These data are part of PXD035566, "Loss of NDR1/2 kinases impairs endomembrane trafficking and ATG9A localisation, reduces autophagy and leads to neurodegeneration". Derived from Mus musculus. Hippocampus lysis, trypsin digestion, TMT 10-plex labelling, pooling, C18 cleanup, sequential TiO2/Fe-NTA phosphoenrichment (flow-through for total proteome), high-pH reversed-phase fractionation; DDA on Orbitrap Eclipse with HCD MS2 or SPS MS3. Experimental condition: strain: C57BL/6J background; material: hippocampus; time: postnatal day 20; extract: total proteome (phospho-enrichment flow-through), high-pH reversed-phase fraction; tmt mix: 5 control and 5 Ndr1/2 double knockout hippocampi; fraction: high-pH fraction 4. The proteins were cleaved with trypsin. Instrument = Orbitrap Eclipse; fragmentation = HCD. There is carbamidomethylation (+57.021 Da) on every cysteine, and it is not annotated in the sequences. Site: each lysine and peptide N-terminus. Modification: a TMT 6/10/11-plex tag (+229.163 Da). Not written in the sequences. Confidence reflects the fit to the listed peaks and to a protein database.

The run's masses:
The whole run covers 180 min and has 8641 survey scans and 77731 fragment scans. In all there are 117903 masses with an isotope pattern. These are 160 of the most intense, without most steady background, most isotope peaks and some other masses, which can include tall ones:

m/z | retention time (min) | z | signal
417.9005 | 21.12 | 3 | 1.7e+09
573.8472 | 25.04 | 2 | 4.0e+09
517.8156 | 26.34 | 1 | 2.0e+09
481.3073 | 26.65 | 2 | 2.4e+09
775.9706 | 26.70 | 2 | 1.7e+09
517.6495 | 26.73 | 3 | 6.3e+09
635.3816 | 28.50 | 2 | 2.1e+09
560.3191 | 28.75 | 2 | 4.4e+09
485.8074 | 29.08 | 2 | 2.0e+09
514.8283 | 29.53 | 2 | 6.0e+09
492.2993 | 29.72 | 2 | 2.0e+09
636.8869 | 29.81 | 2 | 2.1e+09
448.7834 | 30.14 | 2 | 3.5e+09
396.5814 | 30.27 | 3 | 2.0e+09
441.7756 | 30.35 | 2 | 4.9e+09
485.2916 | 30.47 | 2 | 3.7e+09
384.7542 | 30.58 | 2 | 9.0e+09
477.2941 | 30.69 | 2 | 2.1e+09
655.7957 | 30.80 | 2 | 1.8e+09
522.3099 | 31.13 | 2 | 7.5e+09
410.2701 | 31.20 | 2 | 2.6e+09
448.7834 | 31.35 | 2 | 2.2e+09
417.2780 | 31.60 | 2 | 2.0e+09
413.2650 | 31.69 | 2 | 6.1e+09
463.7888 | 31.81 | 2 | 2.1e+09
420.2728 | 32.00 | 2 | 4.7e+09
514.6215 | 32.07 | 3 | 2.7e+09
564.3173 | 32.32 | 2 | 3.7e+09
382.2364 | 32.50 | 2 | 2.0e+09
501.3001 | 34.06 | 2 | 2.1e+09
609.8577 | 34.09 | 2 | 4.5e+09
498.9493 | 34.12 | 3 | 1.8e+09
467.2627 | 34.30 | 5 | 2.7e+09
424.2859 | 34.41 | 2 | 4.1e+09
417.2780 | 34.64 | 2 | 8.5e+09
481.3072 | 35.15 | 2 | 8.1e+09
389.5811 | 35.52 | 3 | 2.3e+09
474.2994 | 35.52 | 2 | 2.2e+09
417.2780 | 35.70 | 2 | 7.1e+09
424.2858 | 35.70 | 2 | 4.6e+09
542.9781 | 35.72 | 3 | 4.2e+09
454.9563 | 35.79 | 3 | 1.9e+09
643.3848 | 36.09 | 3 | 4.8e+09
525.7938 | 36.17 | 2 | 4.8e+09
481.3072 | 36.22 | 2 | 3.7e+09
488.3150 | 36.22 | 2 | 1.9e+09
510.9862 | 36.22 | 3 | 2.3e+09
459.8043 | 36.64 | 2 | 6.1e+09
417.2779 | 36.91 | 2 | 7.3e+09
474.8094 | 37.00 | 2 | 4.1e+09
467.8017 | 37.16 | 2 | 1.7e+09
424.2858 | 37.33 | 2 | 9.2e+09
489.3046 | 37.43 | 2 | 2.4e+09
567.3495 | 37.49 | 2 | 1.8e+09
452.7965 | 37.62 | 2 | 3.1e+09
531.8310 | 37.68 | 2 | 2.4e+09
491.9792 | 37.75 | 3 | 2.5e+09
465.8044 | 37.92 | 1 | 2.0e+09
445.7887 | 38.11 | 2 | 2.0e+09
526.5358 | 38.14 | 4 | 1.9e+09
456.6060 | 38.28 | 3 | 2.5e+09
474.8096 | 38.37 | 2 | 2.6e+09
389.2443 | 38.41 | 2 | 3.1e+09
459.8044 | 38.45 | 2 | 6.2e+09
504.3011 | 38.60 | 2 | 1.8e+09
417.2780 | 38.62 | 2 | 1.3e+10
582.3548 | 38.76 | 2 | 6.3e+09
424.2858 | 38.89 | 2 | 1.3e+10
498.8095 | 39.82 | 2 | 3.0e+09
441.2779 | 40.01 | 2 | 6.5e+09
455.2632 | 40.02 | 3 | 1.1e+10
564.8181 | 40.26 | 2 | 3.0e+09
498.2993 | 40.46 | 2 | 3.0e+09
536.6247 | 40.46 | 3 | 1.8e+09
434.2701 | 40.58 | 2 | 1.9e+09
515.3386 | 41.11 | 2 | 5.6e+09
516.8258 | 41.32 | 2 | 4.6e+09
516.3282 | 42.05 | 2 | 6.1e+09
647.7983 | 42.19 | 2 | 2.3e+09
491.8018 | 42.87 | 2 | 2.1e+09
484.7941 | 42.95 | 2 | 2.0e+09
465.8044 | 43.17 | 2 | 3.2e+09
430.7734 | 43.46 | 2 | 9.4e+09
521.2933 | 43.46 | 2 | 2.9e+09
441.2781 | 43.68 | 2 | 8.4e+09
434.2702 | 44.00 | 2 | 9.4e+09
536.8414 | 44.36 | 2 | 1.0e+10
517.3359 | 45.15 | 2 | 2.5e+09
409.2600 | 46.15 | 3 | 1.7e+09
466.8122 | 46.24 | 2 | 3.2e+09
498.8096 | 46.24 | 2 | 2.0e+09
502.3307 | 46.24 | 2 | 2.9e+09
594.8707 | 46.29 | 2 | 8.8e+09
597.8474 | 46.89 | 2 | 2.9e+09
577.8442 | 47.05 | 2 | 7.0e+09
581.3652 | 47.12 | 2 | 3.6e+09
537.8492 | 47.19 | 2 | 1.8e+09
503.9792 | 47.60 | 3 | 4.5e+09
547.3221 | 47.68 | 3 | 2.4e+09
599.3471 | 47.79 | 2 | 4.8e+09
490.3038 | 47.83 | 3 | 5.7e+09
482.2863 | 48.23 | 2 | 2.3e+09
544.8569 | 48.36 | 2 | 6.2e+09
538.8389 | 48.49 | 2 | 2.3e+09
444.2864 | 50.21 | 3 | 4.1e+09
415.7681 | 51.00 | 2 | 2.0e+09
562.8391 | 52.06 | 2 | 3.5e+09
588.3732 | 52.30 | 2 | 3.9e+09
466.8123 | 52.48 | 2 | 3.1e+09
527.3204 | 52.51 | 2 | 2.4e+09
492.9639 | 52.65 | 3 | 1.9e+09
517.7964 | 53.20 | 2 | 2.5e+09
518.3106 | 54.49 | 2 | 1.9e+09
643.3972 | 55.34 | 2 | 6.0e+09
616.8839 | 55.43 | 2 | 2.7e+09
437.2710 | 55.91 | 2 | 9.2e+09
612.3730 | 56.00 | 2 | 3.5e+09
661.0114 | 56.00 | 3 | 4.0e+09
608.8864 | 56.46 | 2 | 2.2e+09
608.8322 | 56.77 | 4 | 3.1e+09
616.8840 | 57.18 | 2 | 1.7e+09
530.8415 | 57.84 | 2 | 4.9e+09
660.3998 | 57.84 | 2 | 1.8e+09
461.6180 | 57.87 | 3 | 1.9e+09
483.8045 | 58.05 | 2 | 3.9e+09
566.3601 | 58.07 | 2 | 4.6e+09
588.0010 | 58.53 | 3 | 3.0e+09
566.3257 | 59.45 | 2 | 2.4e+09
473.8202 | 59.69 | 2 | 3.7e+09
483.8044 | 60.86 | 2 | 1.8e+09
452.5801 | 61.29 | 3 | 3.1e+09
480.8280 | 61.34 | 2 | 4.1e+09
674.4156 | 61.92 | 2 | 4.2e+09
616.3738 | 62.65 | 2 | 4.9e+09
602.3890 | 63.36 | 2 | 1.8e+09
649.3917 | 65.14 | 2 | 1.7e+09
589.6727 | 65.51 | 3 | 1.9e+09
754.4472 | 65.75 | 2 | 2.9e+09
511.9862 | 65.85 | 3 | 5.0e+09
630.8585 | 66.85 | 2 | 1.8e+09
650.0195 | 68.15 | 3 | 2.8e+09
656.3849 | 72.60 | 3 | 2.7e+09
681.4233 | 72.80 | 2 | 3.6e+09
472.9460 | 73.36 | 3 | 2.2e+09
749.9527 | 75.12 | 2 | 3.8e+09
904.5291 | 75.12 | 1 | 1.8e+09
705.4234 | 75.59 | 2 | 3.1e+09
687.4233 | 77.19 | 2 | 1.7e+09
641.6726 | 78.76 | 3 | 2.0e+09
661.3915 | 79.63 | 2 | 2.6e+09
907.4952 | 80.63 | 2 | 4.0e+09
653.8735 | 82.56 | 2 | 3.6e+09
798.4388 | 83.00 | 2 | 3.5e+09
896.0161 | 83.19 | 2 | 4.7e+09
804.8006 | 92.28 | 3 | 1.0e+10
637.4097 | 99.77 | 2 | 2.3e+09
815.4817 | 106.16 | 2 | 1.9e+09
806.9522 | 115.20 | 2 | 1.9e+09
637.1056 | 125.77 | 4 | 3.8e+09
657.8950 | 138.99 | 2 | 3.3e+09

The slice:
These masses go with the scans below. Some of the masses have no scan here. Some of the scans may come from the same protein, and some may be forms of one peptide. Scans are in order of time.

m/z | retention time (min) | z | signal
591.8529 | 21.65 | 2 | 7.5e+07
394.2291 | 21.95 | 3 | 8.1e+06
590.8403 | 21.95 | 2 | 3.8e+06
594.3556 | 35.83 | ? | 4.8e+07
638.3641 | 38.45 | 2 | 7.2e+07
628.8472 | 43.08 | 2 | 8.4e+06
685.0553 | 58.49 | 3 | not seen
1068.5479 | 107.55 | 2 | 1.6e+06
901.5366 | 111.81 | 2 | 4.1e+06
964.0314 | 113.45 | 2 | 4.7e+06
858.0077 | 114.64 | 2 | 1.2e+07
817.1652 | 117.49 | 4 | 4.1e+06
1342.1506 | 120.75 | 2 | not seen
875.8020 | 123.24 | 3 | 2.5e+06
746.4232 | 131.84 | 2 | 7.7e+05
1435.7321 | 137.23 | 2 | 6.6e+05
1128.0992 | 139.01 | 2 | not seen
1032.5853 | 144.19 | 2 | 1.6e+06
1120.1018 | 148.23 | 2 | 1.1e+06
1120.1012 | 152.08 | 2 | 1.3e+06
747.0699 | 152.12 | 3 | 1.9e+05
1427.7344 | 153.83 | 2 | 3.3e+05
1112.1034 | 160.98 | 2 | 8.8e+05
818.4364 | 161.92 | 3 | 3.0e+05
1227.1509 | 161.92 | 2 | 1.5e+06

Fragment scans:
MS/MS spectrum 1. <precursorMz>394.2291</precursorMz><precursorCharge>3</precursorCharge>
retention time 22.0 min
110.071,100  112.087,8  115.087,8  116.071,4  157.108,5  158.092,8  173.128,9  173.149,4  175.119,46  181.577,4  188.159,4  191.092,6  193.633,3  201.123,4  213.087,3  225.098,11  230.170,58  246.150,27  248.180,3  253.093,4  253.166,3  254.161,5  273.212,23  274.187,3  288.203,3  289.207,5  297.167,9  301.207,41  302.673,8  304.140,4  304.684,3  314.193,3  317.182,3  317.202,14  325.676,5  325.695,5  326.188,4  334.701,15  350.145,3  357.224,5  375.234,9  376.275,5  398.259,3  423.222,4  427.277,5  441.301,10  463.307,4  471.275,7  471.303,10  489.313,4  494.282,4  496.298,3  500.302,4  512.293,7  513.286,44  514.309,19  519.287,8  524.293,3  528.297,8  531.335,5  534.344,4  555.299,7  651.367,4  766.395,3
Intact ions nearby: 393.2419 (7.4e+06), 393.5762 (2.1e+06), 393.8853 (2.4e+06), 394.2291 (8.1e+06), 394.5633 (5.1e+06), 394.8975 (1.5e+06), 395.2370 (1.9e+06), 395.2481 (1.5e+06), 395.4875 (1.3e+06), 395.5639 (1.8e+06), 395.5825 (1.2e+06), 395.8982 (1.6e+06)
Matched peaks: y(1) +R 175.119 | y(4) +SLR 531.335 | y(5)^2 +H 334.701 | b(1) +A 301.207 | b(2) +P 398.259 | b(3) +D 513.286 | b(4)^2 +H 325.676 | y(1)-18 157.108 | y(1)-17 158.092 | y(2)-17 314.193 | y(3)-17 427.277 | y(4)-17 514.309 | y(5)-17 651.367 | y(5)-18^2 325.695 | y(5)-17^2 326.188 | y(6)-17 766.395 | a(1) 273.212 | int. SL-28 173.128 | int. SL 201.123 | int. PD 213.087 | int. HS 225.098 | int. DH 253.093 | int. PDH 350.145 | int. SLR 357.224 | int. HSLR 494.282 | imm H 110.071 | imm R-17 112.087 | intact tag 230.170
Sequences that fit:
1. APDHSLRR (prob. 99%)
Protein: Tubulin-folding cofactor B (Tbcb, Q9D1E6)

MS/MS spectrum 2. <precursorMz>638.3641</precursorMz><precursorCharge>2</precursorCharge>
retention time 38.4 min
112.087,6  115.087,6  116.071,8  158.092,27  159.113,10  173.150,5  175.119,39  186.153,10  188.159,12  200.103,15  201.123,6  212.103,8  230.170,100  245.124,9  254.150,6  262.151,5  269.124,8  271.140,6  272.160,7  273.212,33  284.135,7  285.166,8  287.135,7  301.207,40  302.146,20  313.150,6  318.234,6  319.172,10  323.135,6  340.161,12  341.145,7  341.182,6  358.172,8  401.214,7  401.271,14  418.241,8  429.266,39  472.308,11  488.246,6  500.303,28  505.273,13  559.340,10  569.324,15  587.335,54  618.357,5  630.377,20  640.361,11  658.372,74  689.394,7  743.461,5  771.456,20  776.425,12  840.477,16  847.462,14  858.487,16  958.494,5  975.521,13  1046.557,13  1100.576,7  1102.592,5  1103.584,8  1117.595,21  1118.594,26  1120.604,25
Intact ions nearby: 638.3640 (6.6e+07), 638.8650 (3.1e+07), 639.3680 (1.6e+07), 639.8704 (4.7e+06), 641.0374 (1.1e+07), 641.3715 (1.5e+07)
Matched peaks: y(1) +R 175.119 | y(2) +S 262.151 | y(3) +G 319.172 | y(4) +V 418.241 | y(5) +S 505.273 | y(6) +I 618.357 | y(7) +A 689.394 | y(8) +S 776.425 | y(9) +A 847.462 | y(10) +Q 975.521 | b(1) +A 301.207 | b(2) +Q 429.266 | b(3) +A 500.303 | b(4) +S 587.335 | b(5) +A 658.372 | b(6) +I 771.456 | b(7) +S 858.487 | y(1)-17 158.092 | y(2)-17 245.124 | y(3)-17 302.146 | y(4)-17 401.214 | y(5)-17 488.246 | y(10)-17 958.494 | b(4)-18 569.324 | b(5)-18 640.361 | b(7)-18 840.477 | a(1) 273.212 | a(2) 401.271 | a(3) 472.308 | a(4) 559.340 | a(5) 630.377 | a(6) 743.461 | int. QA 200.103 | int. IS 201.123 | int. SAI-18 254.150 | int. QAS-18 269.124 | int. SAI 272.160 | int. QAS 287.135 | int. QASA 358.172 | imm R-17 112.087 | intact tag 230.170
Sequences that fit:
1. AQASAISVGSR (prob. 99%)
Protein: Tubulin-folding cofactor B (Tbcb, Q9D1E6)

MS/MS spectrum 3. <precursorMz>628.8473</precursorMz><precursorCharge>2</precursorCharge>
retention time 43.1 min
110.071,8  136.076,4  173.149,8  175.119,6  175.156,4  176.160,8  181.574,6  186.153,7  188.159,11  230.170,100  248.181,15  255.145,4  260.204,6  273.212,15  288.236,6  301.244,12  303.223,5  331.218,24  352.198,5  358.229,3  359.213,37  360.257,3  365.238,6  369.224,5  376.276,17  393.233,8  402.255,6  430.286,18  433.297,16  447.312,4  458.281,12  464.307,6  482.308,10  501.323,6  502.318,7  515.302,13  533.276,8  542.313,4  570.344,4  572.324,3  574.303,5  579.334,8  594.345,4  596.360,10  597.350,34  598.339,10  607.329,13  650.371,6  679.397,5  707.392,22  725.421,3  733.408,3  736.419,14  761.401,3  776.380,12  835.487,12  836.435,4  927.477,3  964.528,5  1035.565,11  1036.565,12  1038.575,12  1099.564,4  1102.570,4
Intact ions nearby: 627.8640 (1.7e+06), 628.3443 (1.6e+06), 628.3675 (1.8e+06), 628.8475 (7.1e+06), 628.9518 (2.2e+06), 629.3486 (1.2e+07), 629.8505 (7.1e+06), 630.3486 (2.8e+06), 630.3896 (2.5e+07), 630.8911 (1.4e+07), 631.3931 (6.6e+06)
Matched peaks: y(1) +K 376.276 | y(2) +G 433.297 | b(1) +T 331.218 | b(3) +SD 533.276 | y(3)-18 502.318 | y(5)-17 707.392 | a(1) 303.223 | intact tag 230.170
Sequences that fit:
1. TSDFGSGK (prob. 90%)
Protein: Ankyrin repeat and LEM domain-containing protein 2 (Ankle2, Q6P1H6)
Apparently also in the isolation window: TAVCDIPPR (2+), giving y(1) 175.119 | y(3) 369.224 | b(2) 402.255 | y(4) 482.308 | b(3) 501.323 | b(5) 776.380 | y(8) 927.477

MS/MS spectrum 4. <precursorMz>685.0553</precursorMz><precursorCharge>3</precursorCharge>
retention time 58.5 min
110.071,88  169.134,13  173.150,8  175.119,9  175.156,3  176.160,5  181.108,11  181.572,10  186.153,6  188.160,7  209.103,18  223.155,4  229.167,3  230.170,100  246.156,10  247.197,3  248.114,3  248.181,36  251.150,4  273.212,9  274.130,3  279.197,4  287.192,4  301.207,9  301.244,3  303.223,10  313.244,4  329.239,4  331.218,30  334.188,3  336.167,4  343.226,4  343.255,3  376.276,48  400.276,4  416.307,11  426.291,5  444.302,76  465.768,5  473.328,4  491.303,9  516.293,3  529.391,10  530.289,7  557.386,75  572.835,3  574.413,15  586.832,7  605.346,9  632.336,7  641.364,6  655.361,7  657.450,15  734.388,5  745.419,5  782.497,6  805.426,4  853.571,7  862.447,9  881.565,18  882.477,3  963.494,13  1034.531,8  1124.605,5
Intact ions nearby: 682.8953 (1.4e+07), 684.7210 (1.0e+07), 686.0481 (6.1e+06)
Matched peaks: y(1) +K 376.276 | y(2) +D 491.303 | y(2)^2 246.156 | y(3) +N 605.346 | y(4) +E 734.388 | y(5) +A 805.426 | y(6) +G 862.447 | y(7) +T 963.494 | y(8) +A 1034.531 | b(1) +T 331.218 | b(2) +L 444.302 | b(3) +L 557.386 | b(5) +QP 782.497 | b(6) +V 881.565 | b(2)-18 426.291 | a(1) 303.223 | a(2) 416.307 | a(3) 529.391 | a(6) 853.571 | int. HA-28 181.108 | int. HA 209.103 | int. PVH 334.188 | imm H 110.071 | intact tag 230.170
Sequences that fit:
1. TLLQPVHATGAENDK as its M+1 isotope (prob. 99%)
Protein: Ral GTPase-activating protein subunit alpha-1 (Ralgapa1, Q6GYP7)

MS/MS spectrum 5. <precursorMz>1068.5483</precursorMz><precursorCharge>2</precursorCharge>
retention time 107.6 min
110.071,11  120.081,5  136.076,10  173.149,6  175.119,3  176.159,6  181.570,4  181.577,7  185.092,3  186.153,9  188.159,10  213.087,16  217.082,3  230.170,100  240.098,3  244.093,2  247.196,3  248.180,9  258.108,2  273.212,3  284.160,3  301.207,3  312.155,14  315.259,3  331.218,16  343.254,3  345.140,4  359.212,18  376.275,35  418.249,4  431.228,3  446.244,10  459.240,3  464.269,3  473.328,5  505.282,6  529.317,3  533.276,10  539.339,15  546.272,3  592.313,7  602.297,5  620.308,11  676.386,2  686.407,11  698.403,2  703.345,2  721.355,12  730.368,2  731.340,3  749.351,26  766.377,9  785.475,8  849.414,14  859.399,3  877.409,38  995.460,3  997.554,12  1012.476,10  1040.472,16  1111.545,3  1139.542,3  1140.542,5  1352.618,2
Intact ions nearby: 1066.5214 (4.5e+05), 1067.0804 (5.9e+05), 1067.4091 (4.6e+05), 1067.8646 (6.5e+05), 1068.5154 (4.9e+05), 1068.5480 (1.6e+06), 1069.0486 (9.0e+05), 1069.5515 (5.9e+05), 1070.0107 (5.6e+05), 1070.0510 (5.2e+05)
Matched peaks: y(1) +K 376.275 | y(2) +Y 539.339 | y(3) +F 686.407 | y(4) +V 785.475 | y(6) +PD 997.554 | b(1) +E 359.212 | b(2) +S 446.244 | b(3) +S 533.276 | b(4) +S 620.308 | b(5) +E 749.351 | b(6) +Q 877.409 | b(7) +Y 1040.472 | b(8) +V 1139.542 | b(4)-18 602.297 | b(5)-18 731.340 | b(6)-18 859.399 | a(1) 331.218 | a(2) 418.249 | a(3) 505.282 | a(4) 592.313 | a(5) 721.355 | a(6) 849.414 | a(7) 1012.476 | a(8) 1111.545 | int. PD-28 185.092 | int. PD 213.087 | int. SE 217.082 | int. EQ-18 240.098 | int. EQ 258.108 | int. VPD 312.155 | int. SEQ 345.140 | imm F 120.081 | imm Y 136.076 | intact tag 230.170
Sequences that fit:
1. ESSSEQYVPDVFYK (prob. 99%)
Protein: Nuclear protein localization protein 4 homolog (Nploc4, P60670)

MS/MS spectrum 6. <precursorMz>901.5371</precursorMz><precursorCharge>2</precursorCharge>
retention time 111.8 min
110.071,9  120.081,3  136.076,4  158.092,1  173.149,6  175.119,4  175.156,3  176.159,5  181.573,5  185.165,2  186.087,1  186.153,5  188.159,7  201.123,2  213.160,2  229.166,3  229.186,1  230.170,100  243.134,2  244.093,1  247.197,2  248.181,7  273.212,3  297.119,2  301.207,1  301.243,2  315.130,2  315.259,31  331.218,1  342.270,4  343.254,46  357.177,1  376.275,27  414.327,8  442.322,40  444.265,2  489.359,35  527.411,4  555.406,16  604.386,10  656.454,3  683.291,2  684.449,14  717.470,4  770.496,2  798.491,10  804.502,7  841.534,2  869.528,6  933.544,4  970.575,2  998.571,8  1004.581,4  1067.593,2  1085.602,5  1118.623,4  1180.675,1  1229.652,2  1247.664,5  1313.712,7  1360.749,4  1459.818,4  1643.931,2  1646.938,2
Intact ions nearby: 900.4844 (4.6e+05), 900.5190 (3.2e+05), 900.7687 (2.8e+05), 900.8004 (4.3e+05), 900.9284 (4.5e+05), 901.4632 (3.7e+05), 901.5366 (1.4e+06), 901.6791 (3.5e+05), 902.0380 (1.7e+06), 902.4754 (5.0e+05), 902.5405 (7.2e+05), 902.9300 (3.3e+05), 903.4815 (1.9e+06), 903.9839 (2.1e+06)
Matched peaks: y(1) +K 376.275 | y(2) +L 489.359 | y(3) +D 604.386 | y(4) +I 717.470 | y(5) +S 804.502 | y(6) +E 933.544 | y(7) +A 1004.581 | y(8) +N 1118.623 | y(9) +E 1247.664 | y(10) +I 1360.749 | y(11) +V 1459.818 | b(1) +I 343.254 | b(2) +V 442.322 | b(3) +I 555.406 | b(4) +E 684.449 | b(5) +N 798.491 | b(6) +A 869.528 | b(7) +E 998.571 | b(8) +S 1085.602 | b(10) +ID 1313.712 | y(9)-18 1229.652 | b(8)-18 1067.593 | b(9)-18 1180.675 | a(1) 315.259 | a(2) 414.327 | a(3) 527.411 | a(4) 656.454 | a(5) 770.496 | a(6) 841.534 | a(7) 970.575 | int. NA-28 158.092 | int. VI-28 185.165 | int. NA 186.087 | int. SI 201.123 | int. VI 213.160 | int. IE 243.134 | int. EN 244.093 | int. ENA-18 297.119 | int. ENA 315.130 | int. IEN 357.177 | intact tag 230.170
Sequences that fit:
1. IVIENAESIDLK (prob. 99%)
Protein: Ral GTPase-activating protein subunit alpha-1 (Ralgapa1, Q6GYP7)

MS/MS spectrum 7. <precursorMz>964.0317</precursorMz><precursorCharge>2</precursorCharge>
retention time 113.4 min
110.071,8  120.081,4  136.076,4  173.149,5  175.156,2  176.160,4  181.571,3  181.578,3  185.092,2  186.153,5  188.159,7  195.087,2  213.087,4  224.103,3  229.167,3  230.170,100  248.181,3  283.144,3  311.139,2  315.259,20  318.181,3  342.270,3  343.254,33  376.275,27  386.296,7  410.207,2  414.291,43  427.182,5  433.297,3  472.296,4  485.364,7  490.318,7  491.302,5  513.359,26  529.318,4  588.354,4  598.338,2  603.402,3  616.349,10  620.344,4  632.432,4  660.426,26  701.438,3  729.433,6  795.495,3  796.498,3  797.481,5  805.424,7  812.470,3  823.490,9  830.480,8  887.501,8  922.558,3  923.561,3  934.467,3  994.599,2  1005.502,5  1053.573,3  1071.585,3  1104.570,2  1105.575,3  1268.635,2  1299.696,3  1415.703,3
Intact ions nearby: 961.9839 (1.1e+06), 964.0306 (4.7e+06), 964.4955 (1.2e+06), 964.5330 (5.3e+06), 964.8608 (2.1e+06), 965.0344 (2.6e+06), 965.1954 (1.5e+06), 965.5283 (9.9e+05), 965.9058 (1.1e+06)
Matched peaks: y(1) +K 376.275 | y(2) +D 491.302 | y(3) +E 620.344 | y(5) +GQ 805.424 | y(6) +E 934.467 | y(7) +A 1005.502 | y(8) +V 1104.570 | b(1) +I 343.254 | b(2) +A 414.291 | b(3) +V 513.359 | b(4) +F 660.426 | b(5) +Y 823.490 | b(6) +V 922.558 | a(1) 315.259 | a(2) 386.296 | a(3) 485.364 | a(4) 632.432 | a(5) 795.495 | int. FY-28 283.144 | int. FY 311.139 | int. AVF 318.181 | int. VFY 410.207 | imm F 120.081 | imm Y 136.076 | intact tag 230.170 | y(8) isotope 1105.575
Sequences that fit:
1. IAVFYVAEGQEDK (prob. 99%)
Protein: Ral GTPase-activating protein subunit alpha-1 (Ralgapa1, Q6GYP7)

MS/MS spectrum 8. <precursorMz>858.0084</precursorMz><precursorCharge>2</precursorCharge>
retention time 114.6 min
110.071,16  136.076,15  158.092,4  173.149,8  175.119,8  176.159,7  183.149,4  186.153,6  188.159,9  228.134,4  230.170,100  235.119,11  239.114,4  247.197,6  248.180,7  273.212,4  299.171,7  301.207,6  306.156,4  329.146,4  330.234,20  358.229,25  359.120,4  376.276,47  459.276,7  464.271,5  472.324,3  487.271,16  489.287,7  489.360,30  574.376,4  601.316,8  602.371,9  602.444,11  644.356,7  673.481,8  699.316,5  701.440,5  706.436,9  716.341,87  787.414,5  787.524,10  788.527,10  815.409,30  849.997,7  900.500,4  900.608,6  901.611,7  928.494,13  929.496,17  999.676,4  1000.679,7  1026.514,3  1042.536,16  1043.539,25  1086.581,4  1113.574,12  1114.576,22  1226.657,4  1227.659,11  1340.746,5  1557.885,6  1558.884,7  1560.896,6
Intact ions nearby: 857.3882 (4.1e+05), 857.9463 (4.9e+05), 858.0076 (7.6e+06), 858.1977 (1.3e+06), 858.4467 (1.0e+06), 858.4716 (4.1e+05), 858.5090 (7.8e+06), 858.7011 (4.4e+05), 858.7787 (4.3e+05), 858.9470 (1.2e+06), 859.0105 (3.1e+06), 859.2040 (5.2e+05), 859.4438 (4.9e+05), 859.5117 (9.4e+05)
Matched peaks: y(1) +K 376.276 | y(2) +L 489.360 | y(3) +I 602.444 | y(4) +A 673.481 | y(5) +N 787.524 | y(6) +I 900.608 | y(7) +V 999.676 | b(1) +Q 358.229 | b(2) +E 487.271 | b(3) +N 601.316 | b(4) +D 716.341 | b(5) +V 815.409 | b(6) +I 928.494 | b(7) +N 1042.536 | b(8) +A 1113.574 | b(9) +I 1226.657 | b(4)-17 699.316 | a(1) 330.234 | a(2) 459.276 | a(5) 787.414 | a(6) 900.500 | int. IN 228.134 | int. INA 299.171 | int. NDV 329.146 | int. END 359.120 | intact tag 230.170 | y(5) isotope 788.527 | y(6) isotope 901.611
Sequences that fit:
1. QENDVINAILK (prob. 99%)
Protein: Ral GTPase-activating protein subunit alpha-1 (Ralgapa1, Q6GYP7)

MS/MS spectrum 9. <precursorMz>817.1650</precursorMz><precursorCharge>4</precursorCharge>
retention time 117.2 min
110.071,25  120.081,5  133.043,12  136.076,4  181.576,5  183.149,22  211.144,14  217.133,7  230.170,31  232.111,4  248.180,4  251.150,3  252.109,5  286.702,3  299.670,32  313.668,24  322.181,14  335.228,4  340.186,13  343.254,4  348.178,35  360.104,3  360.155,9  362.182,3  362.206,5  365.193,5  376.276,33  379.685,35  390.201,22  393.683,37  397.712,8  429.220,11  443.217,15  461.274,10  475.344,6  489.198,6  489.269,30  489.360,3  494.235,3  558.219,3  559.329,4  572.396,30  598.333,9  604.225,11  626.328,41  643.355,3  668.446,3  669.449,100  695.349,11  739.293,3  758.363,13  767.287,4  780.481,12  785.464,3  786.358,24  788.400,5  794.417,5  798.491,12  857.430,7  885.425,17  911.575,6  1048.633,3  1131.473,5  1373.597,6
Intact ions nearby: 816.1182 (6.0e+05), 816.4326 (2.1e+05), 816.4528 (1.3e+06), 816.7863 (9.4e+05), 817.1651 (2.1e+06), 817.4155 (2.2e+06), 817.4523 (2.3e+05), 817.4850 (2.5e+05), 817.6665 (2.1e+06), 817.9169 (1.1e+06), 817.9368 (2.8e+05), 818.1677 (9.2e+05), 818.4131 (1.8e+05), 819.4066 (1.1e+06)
Matched peaks: y(1) +K 376.276 | y(2) +V 475.344 | y(3) +P 572.396 | y(3)^2 286.702 | y(4) +P 669.449 | y(4)^2 335.228 | y(5) +E 798.491 | y(6) +L 911.575 | y(7) +H 1048.633 | y(18)^3 794.417 | b(1) +C 390.201 | b(2) +V 489.269 | b(3) +H 626.328 | b(3)^2 313.668 | b(4) +C 786.358 | b(4)^2 393.683 | b(5) +V 885.425 | b(5)^2 443.217 | y(5)-18 780.481 | a(1) 362.206 | a(2) 461.274 | a(3) 598.333 | a(4) 758.363 | a(5) 857.430 | int. PL-28 183.149 | int. PL 211.144 | int. HL 251.150 | int. NH 252.109 | int. PLE 340.186 | int. DED 360.104 | int. PFD 360.155 | int. LNH 365.193 | int. EPFD 489.198 | int. NHLE 494.235 | int. PFDED 604.225 | int. PFDEDY 767.287 | imm H 110.071 | imm F 120.081 | imm C(cam) 133.043 | imm Y 136.076 | intact tag 230.170
Sequences that fit:
1. CVHCVPLEPFDEDYLNHLEPPVK (prob. 99%)
Protein: Nuclear protein localization protein 4 homolog (Nploc4, P60670)

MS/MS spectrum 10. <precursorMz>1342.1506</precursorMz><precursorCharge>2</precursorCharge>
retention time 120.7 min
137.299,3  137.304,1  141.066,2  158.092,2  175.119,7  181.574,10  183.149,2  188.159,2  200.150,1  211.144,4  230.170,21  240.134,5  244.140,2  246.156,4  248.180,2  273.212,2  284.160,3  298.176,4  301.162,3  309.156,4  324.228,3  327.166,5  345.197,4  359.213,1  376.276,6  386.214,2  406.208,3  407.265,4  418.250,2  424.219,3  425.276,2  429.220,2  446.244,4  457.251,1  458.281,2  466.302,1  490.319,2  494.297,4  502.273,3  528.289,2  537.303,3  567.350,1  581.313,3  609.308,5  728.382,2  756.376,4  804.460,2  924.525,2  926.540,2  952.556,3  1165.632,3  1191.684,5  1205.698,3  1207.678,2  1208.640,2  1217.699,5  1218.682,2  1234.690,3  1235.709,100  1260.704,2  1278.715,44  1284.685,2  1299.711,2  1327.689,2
Matched peaks: y(1) +K 376.276 | y(2) +N 490.319 | b(1) +D 345.197 | b(2) +T 446.244 | b(3) +Y 609.308 | b(4) +F 756.376 | a(2) 418.250 | a(3) 581.313 | a(4) 728.382 | intact tag 230.170
Sequences that fit:
1. DTYFLSSEECITAGDFQNK (prob. 90%)
Protein: Nuclear protein localization protein 4 homolog (Nploc4, P60670)

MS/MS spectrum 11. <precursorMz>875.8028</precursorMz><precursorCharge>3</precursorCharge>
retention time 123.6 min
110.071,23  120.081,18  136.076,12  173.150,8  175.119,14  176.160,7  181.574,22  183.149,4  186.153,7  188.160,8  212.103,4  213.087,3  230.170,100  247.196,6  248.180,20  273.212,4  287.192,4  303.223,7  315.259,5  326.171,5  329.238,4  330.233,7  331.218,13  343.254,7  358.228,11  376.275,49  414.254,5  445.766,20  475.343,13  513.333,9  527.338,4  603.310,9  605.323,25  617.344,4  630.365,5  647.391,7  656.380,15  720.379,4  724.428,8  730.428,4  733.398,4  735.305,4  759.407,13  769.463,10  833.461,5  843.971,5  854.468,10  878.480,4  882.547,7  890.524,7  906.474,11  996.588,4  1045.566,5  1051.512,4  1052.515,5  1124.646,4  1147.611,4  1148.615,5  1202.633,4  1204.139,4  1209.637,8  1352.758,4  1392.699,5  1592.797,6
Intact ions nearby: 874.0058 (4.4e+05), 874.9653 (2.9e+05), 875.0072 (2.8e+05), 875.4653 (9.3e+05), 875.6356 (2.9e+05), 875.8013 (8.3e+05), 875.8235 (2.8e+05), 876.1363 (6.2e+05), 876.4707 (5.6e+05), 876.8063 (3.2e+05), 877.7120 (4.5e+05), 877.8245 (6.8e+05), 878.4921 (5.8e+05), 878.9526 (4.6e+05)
Matched peaks: y(1) +K 376.275 | y(2) +V 475.343 | y(4) +GD 647.391 | y(6) +SR 890.524 | y(6)^2 445.766 | y(9) +GFD 1209.637 | y(9)^2 605.323 | b(1) +T 331.218 | b(4) +M[Oxidation]LE 720.379 | b(5) +L 833.461 | y(4)-17 630.365 | b(2)-64 414.254 | b(3)-64 527.338 | b(4)-64 656.380 | b(5)-64 769.463 | b(6)-64 882.547 | b(7)-64 996.588 | b(8)-64 1124.646 | b(10)-64 1352.758 | a(1) 303.223 | precursor-64^3 854.468 | imm F 120.081 | intact tag 230.170
Sequences that fit:
1. TM[Oxidation]LELLNQLDGFDSRGDVK (prob. 90%)
Protein: 26S proteasome regulatory subunit 4 (Psmc1, P62192)

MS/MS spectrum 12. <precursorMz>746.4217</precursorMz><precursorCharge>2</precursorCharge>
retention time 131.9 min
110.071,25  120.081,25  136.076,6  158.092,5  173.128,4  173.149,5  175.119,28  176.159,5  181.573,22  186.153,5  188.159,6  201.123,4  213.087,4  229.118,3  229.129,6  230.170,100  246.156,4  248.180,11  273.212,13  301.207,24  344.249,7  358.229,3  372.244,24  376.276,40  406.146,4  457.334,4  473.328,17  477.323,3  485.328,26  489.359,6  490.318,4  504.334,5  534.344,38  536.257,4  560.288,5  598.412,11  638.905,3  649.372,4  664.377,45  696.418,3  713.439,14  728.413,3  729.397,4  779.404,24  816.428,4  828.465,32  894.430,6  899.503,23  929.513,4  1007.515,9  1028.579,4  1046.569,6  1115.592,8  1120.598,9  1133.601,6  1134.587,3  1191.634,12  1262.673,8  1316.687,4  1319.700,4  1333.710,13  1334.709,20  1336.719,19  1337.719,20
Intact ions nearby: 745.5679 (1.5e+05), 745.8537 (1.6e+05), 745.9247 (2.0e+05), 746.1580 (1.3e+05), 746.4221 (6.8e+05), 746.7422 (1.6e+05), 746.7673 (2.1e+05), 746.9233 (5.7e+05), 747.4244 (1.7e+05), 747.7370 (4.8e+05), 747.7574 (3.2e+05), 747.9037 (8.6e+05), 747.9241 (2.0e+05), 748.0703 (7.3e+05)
Matched peaks: y(1) +R 175.119 | y(2) +A 246.156 | y(6) 664.377 | y(7) +D 779.404 | y(8) +D 894.430 | y(9) +I 1007.515 | y(10) +L 1120.598 | y(11) +A 1191.634 | b(1) +A 301.207 | b(2) +A 372.244 | b(3) +L 485.328 | b(4) +I 598.412 | b(5) +D 713.439 | b(6) +D 828.465 | b(7) +A 899.503 | b(8) +F 1046.569 | b(9) +S 1133.601 | y(1)-17 158.092 | y(2)-17 229.129 | b(9)-18 1115.592 | a(1) 273.212 | a(2) 344.249 | a(3) 457.334 | int. SL-28 173.128 | int. SL 201.123 | int. ID 229.118 | imm F 120.081 | intact tag 230.170
Sequences that fit:
1. AALIDDAFSLAR (prob. 99%)
Protein: Thyrotropin-releasing hormone-degrading ectoenzyme (Trhde, Q8K093)

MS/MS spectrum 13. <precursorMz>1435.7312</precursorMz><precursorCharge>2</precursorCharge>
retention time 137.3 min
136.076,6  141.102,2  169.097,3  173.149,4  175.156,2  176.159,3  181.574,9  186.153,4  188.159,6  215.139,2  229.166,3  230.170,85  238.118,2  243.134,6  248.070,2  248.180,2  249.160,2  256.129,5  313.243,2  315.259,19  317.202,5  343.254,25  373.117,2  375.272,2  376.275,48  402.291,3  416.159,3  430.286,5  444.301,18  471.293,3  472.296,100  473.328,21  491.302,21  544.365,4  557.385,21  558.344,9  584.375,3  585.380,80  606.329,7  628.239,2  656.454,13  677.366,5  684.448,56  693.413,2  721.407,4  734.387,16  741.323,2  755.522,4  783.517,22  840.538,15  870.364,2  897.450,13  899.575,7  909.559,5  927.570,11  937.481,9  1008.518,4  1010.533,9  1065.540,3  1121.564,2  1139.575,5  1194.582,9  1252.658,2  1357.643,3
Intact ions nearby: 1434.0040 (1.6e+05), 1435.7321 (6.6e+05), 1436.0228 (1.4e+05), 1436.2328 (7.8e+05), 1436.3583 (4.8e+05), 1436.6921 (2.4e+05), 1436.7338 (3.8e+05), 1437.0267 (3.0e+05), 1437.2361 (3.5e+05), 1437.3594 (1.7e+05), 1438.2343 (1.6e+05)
Matched peaks: y(1) +K 376.275 | y(2) +D 491.302 | y(3) +D 606.329 | y(4) +A 677.366 | y(5) +G 734.387 | y(6) +Y 897.450 | y(7) +L 1010.533 | y(8) +E 1139.575 | y(9) +L 1252.658 | b(1) +L 343.254 | b(2) +E 472.296 | b(3) +L 585.380 | b(4) +V 684.448 | b(5) +V 783.517 | b(6) +G 840.538 | b(7) +S 927.570 | y(8)-18 1121.564 | b(7)-18 909.559 | a(1) 315.259 | a(2) 444.301 | a(3) 557.385 | a(4) 656.454 | a(5) 755.522 | a(7) 899.575 | int. PA-28 141.102 | int. PA 169.097 | int. EL-28 215.139 | int. SPA-18 238.118 | int. EL 243.134 | int. SC 248.070 | int. SPA 256.129 | int. PASC 416.159 | imm Y 136.076 | intact tag 230.170
Sequences that fit:
1. LELVVGSPASCM[Oxidation]ELELYGADDK (prob. 99%)
Protein: Tubulin-folding cofactor B (Tbcb, Q9D1E6)
Apparently also in the isolation window: SIQYTDAGEYICTASNTIGQDSQSM[Oxidation]YLEVQYAPK (3+), giving b(2) 430.286 | y(2) 473.328 | y(3) 544.365 | b(3) 558.344 | b(4) 721.407 | b(6) 937.481 | b(7) 1008.518 | b(8) 1065.540 | b(9) 1194.582 | b(10) 1357.643

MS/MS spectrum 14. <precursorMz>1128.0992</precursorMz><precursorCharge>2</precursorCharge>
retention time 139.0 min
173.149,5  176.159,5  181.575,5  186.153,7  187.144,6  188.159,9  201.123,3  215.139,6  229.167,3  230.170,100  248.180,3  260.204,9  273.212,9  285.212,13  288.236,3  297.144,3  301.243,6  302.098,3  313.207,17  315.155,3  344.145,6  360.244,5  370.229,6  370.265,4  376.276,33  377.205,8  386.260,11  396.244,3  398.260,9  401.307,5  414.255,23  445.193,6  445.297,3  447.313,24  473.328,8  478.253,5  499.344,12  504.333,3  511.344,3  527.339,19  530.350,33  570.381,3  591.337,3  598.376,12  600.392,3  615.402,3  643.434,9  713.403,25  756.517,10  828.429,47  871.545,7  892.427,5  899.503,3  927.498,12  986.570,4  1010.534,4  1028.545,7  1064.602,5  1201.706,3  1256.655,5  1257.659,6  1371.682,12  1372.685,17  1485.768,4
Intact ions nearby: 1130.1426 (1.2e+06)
Matched peaks: y(1) +K 376.276 | y(2) +A 447.313 | b(1) +M[Oxidation] 377.205 | b(2) +T 478.253 | b(3) +L 591.337 | b(6) +ADD 892.427 | y(3)-64 530.350 | y(4)-64 643.434 | y(5)-64 756.517 | y(6)-64 871.545 | y(7)-64 986.570 | b(2)-64 414.255 | b(3)-64 527.339 | b(4)-64 598.376 | b(5)-64 713.403 | b(6)-64 828.429 | b(7)-64 927.498 | b(8)-64 1028.545 | b(10)-64 1256.655 | b(11)-64 1371.682 | intact tag 230.170 | b(10)-64 isotope 1257.659 | b(11)-64 isotope 1372.685
Sequences that fit:
1. M[Oxidation]TLADDVTLDDLIM[Oxidation]AK (prob. 90%)
Protein: 26S proteasome regulatory subunit 4 (Psmc1, P62192)

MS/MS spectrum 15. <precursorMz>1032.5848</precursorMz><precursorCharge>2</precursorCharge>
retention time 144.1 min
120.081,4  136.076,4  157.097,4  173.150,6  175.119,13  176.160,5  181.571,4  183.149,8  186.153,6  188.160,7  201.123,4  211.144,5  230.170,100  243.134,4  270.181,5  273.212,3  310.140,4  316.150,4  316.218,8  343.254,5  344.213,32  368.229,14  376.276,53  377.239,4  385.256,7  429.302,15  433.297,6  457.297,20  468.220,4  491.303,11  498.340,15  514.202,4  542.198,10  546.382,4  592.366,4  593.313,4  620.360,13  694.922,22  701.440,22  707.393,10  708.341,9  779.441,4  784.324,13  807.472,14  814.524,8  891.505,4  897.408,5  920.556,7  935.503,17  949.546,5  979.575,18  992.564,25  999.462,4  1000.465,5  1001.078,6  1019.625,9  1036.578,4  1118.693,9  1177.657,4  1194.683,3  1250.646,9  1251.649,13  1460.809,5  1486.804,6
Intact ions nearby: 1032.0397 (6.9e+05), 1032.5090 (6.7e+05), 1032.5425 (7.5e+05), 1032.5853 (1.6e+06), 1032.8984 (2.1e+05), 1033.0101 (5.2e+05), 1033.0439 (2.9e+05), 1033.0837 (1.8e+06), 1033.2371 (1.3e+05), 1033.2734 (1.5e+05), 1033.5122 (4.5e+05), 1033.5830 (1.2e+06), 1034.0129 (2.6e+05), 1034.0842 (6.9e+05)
Matched peaks: y(1) +K 376.276 | y(2) +D 491.303 | y(4) +PL 701.440 | y(5) +L 814.524 | b(1) +N 344.213 | b(2) +L 457.297 | b(3) +Y 620.360 | b(4) +S 707.393 | b(6) +LD 935.503 | b(9) +LSD 1250.646 | a(1) 316.218 | a(2) 429.302 | a(3) 592.366 | int. SLD 316.150 | imm Y 136.076 | intact tag 230.170 | b(9) isotope 1251.649
Sequences that fit:
1. NLYSLDLSDLPLDK (prob. 99%)
Protein: Ral GTPase-activating protein subunit alpha-1 (Ralgapa1, Q6GYP7)
Apparently also in the isolation window: FTDDYQLFEELGK (2+), giving y(2) 433.297 | y(3) 546.382 | b(3) 593.313 | b(4) 708.341 | b(6) 999.462

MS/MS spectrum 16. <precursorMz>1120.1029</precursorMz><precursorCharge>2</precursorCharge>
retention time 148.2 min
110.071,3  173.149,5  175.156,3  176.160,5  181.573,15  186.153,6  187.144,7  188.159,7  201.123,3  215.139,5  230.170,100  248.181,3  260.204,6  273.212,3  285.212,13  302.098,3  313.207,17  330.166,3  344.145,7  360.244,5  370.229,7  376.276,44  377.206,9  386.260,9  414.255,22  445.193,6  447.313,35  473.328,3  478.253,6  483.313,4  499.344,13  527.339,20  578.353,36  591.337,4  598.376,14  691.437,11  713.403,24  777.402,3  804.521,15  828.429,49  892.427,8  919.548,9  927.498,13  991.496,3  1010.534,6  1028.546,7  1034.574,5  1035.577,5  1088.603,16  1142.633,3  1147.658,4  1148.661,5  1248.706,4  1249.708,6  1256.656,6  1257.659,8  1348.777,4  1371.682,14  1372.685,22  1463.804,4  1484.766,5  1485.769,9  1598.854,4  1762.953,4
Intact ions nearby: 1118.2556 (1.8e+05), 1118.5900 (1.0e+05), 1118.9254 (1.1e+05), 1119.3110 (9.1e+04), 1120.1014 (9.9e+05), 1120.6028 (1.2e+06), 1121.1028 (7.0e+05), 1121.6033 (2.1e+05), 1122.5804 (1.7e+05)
Relative to scan 14, the neutral mass is about 15.99 Da lighter. Shared peaks include that scan's b(1), b(2), b(3), b(6), y(1) and y(2).
Matched peaks: y(1) +K 376.276 | y(2) +A 447.313 | y(3) +M 578.353 | y(4) +I 691.437 | y(5) +L 804.521 | y(6) +D 919.548 | y(7) +D 1034.574 | y(8) +L 1147.658 | y(9) +T 1248.706 | b(1) +M[Oxidation] 377.206 | b(2) +T 478.253 | b(3) +L 591.337 | b(5) +AD 777.402 | b(6) +D 892.427 | b(7) +V 991.496 | b(2)-64 414.255 | b(3)-64 527.339 | b(4)-64 598.376 | b(5)-64 713.403 | b(6)-64 828.429 | b(7)-64 927.498 | b(8)-64 1028.546 | b(10)-64 1256.656 | b(11)-64 1371.682 | b(12)-64 1484.766 | int. ADD 302.098 | int. TLD 330.166 | int. LDD 344.145 | int. TLDD 445.193 | intact tag 230.170 | y(7) isotope 1035.577 | y(8) isotope 1148.661 | y(9) isotope 1249.708 | b(10)-64 isotope 1257.659 | b(11)-64 isotope 1372.685
Sequences that fit:
1. M[Oxidation]TLADDVTLDDLIMAK (prob. 99%)
Protein: 26S proteasome regulatory subunit 4 (Psmc1, P62192)

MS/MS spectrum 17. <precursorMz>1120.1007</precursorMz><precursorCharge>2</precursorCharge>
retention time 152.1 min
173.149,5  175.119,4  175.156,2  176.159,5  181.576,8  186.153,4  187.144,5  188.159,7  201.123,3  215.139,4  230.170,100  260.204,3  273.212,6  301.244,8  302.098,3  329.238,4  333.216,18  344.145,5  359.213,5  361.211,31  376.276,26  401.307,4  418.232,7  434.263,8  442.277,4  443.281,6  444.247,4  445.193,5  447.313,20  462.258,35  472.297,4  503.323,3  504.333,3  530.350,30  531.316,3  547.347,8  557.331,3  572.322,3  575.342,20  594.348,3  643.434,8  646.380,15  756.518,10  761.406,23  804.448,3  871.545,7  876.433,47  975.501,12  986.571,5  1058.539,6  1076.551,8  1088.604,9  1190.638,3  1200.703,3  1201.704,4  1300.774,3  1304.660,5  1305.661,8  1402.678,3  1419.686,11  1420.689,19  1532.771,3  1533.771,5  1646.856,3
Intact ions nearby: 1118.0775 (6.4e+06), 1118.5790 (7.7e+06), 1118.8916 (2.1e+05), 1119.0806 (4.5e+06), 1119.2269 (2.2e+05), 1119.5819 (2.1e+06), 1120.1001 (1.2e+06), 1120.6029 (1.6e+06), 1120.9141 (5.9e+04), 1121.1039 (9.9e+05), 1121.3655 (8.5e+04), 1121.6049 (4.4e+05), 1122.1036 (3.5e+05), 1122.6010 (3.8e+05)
Against scan 14, the neutral mass is about 16.00 Da lighter. The peaks in common include that scan's y(1) and y(2). Shifted by that mass: scan 14's b(1) to 361.211, b(2) to 462.258, b(3) to 575.342, b(6) to 876.433.
Matched peaks: y(1) +K 376.276 | y(2) +A 447.313 | y(3) +M[Oxidation] 594.348 | b(1) +M 361.211 | b(2) +T 462.258 | b(3) +L 575.342 | b(4) +A 646.380 | b(5) +D 761.406 | b(6) +D 876.433 | b(7) +V 975.501 | b(8) +T 1076.551 | b(10) +LD 1304.660 | b(11) +D 1419.686 | b(12) +L 1532.771 | y(3)-64 530.350 | y(4)-64 643.434 | y(5)-64 756.518 | y(6)-64 871.545 | y(7)-64 986.571 | y(9)-64 1200.703 | y(13)-18 1646.856 | b(2)-18 444.247 | b(3)-18 557.331 | b(8)-18 1058.539 | a(1) 333.216 | a(2) 434.263 | a(3) 547.347 | int. TL-28 187.144 | int. VT 201.123 | int. TL 215.139 | int. ADD 302.098 | int. LDD 344.145 | int. TLDD 445.193 | intact tag 230.170 | y(9)-64 isotope 1201.704 | b(12) isotope 1533.771
Sequences that fit:
1. MTLADDVTLDDLIM[Oxidation]AK (prob. 99%)
Protein: 26S proteasome regulatory subunit 4 (Psmc1, P62192)

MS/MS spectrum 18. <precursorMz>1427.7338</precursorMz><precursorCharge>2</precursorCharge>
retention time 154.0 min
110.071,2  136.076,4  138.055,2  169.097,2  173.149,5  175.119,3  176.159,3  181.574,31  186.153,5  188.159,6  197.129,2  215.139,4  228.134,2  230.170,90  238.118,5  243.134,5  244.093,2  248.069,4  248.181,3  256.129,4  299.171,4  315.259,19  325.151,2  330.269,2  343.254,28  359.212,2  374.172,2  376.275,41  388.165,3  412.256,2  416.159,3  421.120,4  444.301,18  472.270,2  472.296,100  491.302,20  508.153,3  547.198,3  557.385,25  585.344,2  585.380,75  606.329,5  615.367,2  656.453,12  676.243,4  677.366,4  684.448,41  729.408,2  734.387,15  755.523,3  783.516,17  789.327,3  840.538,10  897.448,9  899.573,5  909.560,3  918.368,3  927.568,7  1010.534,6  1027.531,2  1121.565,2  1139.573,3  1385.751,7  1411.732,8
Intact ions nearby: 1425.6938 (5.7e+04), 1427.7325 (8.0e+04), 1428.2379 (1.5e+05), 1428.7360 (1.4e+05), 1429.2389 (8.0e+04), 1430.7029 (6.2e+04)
Against scan 13, this peptide measures about 15.99 Da lighter. The peaks in common include scan 13's y(1), y(2), y(3), y(4), y(5), y(6), y(7) and y(8).
Matched peaks: y(1) +K 376.275 | y(2) +D 491.302 | y(3) +D 606.329 | y(4) +A 677.366 | y(5) +G 734.387 | y(6) +Y 897.448 | y(7) +L 1010.534 | y(8) +E 1139.573 | b(1) +L 343.254 | b(2) +E 472.296 | b(3) +L 585.380 | b(4) +V 684.448 | b(5) +V 783.516 | b(6) +G 840.538 | b(7) +S 927.568 | y(8)-18 1121.565 | b(7)-18 909.560 | a(1) 315.259 | a(2) 444.301 | a(3) 557.385 | a(4) 656.453 | a(5) 755.523 | a(7) 899.573 | int. PA 169.097 | int. EL-28 215.139 | int. SPA-18 238.118 | int. EL 243.134 | int. GAD 244.093 | int. SC 248.069 | int. SPA 256.129 | int. MEL 374.172 | int. PASC 416.159 | int. CME 421.120 | int. SCME 508.153 | int. PASCM 547.198 | int. PASCME 676.243 | imm Y 136.076 | intact tag 230.170
Sequences that fit:
1. LELVVGSPASCMELELYGADDK (prob. 99%)
Protein: Tubulin-folding cofactor B (Tbcb, Q9D1E6)

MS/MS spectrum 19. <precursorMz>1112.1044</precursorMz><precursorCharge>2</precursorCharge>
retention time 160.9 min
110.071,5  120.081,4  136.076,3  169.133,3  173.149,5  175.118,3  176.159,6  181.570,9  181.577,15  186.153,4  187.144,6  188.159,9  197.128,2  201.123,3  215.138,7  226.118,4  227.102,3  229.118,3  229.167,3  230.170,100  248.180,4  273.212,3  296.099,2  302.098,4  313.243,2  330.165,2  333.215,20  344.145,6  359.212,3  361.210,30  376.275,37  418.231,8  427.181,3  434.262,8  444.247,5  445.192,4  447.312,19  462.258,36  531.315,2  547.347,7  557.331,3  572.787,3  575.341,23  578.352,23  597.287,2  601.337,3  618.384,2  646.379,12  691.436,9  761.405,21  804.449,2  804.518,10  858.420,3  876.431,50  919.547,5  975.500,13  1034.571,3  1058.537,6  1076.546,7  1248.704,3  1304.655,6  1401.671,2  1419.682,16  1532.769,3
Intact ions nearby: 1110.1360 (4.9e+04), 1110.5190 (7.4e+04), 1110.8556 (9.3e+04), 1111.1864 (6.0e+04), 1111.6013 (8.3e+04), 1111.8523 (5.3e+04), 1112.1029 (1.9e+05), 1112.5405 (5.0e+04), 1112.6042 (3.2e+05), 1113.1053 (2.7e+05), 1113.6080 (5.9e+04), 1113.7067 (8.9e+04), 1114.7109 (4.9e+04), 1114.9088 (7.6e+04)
Against scan 17, this peptide measures about 15.99 Da lighter. Shared peaks include that scan's b(6), b(7), b(8), b(10), b(11), b(12), y(1) and y(2). Moved by the same mass: scan 17's y(3) to 578.352.
Matched peaks: y(1) +K 376.275 | y(2) +A 447.312 | y(3) +M 578.352 | y(4) +I 691.436 | y(5) +L 804.518 | y(6) +D 919.547 | y(7) +D 1034.571 | y(9) +TL 1248.704 | b(1) +M 361.210 | b(2) +T 462.258 | b(3) +L 575.341 | b(4) +A 646.379 | b(5) +D 761.405 | b(6) +D 876.431 | b(7) +V 975.500 | b(8) +T 1076.546 | b(10) +LD 1304.655 | b(11) +D 1419.682 | b(12) +L 1532.769 | b(2)-18 444.247 | b(3)-18 557.331 | b(6)-18 858.420 | b(8)-18 1058.537 | b(11)-18 1401.671 | a(1) 333.215 | a(2) 434.262 | a(3) 547.347 | a(4) 618.384 | int. TL-28 187.144 | int. TL-18 197.128 | int. VT 201.123 | int. TL 215.138 | int. LD 229.118 | int. ADD 302.098 | int. TLD 330.165 | int. LDD 344.145 | int. TLDD 445.192 | intact tag 230.170
Sequences that fit:
1. MTLADDVTLDDLIMAK (prob. 99%)
Protein: 26S proteasome regulatory subunit 4 (Psmc1, P62192)

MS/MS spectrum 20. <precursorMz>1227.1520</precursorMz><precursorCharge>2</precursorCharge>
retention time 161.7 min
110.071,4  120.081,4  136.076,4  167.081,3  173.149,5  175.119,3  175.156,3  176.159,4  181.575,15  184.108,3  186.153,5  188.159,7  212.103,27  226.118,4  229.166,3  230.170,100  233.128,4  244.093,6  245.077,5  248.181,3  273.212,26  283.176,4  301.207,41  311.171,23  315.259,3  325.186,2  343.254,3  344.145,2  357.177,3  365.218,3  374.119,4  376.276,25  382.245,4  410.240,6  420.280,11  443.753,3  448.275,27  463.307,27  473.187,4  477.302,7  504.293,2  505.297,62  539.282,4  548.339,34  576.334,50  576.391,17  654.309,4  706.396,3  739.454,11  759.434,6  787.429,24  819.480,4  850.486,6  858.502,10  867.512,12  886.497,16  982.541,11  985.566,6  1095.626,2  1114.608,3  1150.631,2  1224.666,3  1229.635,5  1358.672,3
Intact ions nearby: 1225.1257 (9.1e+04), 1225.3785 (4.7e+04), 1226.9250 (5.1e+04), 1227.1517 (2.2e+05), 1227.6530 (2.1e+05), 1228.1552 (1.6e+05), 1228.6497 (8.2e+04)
Matched peaks: y(1) +K 376.276 | y(2) +S 463.307 | y(3) +L 576.391 | y(4) +Y 739.454 | y(5) +Q 867.512 | y(6) +D 982.541 | y(7) +I 1095.626 | y(8) +E 1224.666 | b(1) +A 301.207 | b(2) +F 448.275 | b(3) +G 505.297 | b(4) +A 576.334 | b(6) +PN 787.429 | b(7) +V 886.497 | b(8) +V 985.566 | b(9) +E 1114.608 | b(10) +D 1229.635 | b(11) +E 1358.672 | y(5)-17 850.486 | a(1) 273.212 | a(2) 420.280 | a(3) 477.302 | a(4) 548.339 | a(6) 759.434 | a(7) 858.502 | int. PN-28 184.108 | int. PN 212.103 | int. GAP 226.118 | int. DQ 244.093 | int. ED 245.077 | int. PNV 311.171 | int. VED 344.145 | int. IDQ 357.177 | int. EDE 374.119 | int. PNVV 410.240 | int. VEDE 473.187 | int. PNVVE 539.282 | int. PNVVED 654.309 | imm F 120.081 | imm Y 136.076 | intact tag 230.170
Sequences that fit:
1. AFGAPNVVEDEIDQYLSK (prob. 99%)
Protein: Nuclear protein localization protein 4 homolog (Nploc4, P60670)

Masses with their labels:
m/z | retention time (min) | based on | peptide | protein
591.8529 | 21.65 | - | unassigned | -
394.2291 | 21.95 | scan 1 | APDHSLRR | Tbcb
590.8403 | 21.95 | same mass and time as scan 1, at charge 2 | APDHSLRR | Tbcb
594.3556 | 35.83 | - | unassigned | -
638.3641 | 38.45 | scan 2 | AQASAISVGSR | Tbcb
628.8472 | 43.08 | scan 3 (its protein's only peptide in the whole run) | TSDFGSGK | Ankle2 (rests on one peptide)
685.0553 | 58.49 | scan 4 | TLLQPVHATGAENDK as its M+1 isotope | Ralgapa1
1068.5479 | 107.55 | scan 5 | ESSSEQYVPDVFYK | Nploc4
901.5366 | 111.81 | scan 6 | IVIENAESIDLK | Ralgapa1
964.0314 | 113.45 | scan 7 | IAVFYVAEGQEDK | Ralgapa1
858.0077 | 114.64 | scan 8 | QENDVINAILK | Ralgapa1
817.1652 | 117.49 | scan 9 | CVHCVPLEPFDEDYLNHLEPPVK | Nploc4
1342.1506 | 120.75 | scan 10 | DTYFLSSEECITAGDFQNK | Nploc4
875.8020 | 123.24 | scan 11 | TM[Oxidation]LELLNQLDGFDSRGDVK | Psmc1
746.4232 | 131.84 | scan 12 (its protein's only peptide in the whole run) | AALIDDAFSLAR | Trhde (rests on one peptide)
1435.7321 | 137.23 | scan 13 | LELVVGSPASCM[Oxidation]ELELYGADDK | Tbcb
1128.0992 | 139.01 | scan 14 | M[Oxidation]TLADDVTLDDLIM[Oxidation]AK | Psmc1
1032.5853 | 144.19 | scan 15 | NLYSLDLSDLPLDK | Ralgapa1
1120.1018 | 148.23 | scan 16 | M[Oxidation]TLADDVTLDDLIMAK | Psmc1
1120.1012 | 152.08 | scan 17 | MTLADDVTLDDLIM[Oxidation]AK | Psmc1
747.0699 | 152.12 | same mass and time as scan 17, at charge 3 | MTLADDVTLDDLIM[Oxidation]AK | Psmc1
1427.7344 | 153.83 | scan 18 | LELVVGSPASCMELELYGADDK | Tbcb
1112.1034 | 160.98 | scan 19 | MTLADDVTLDDLIMAK | Psmc1
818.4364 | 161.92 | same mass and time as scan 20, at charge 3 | AFGAPNVVEDEIDQYLSK | Nploc4
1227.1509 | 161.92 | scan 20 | AFGAPNVVEDEIDQYLSK | Nploc4

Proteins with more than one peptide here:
- Scans 1, 2, 13 and 18: 3 peptides of Tubulin-folding cofactor B (Tbcb, Q9D1E6). These scans cover residues 41-62, 154-164 and 169-176 of its 244 residues.
- Scans 4, 6, 7, 8 and 15: 5 peptides of Ral GTPase-activating protein subunit alpha-1 (Ralgapa1, Q6GYP7). These scans cover residues 33-44, 675-688, 1405-1419, 1716-1726 and 1809-1821 of its 2035 residues.
- Scans 5, 9, 10 and 20: 4 peptides of Nuclear protein localization protein 4 homolog (Nploc4, P60670). These scans cover residues 99-116, 138-160, 332-350 and 414-427 of its 608 residues.
- Scans 11, 14, 16, 17 and 19: 2 peptides of 26S proteasome regulatory subunit 4 (Psmc1, P62192). These scans cover residues 308-326 and 372-387 of its 440 residues.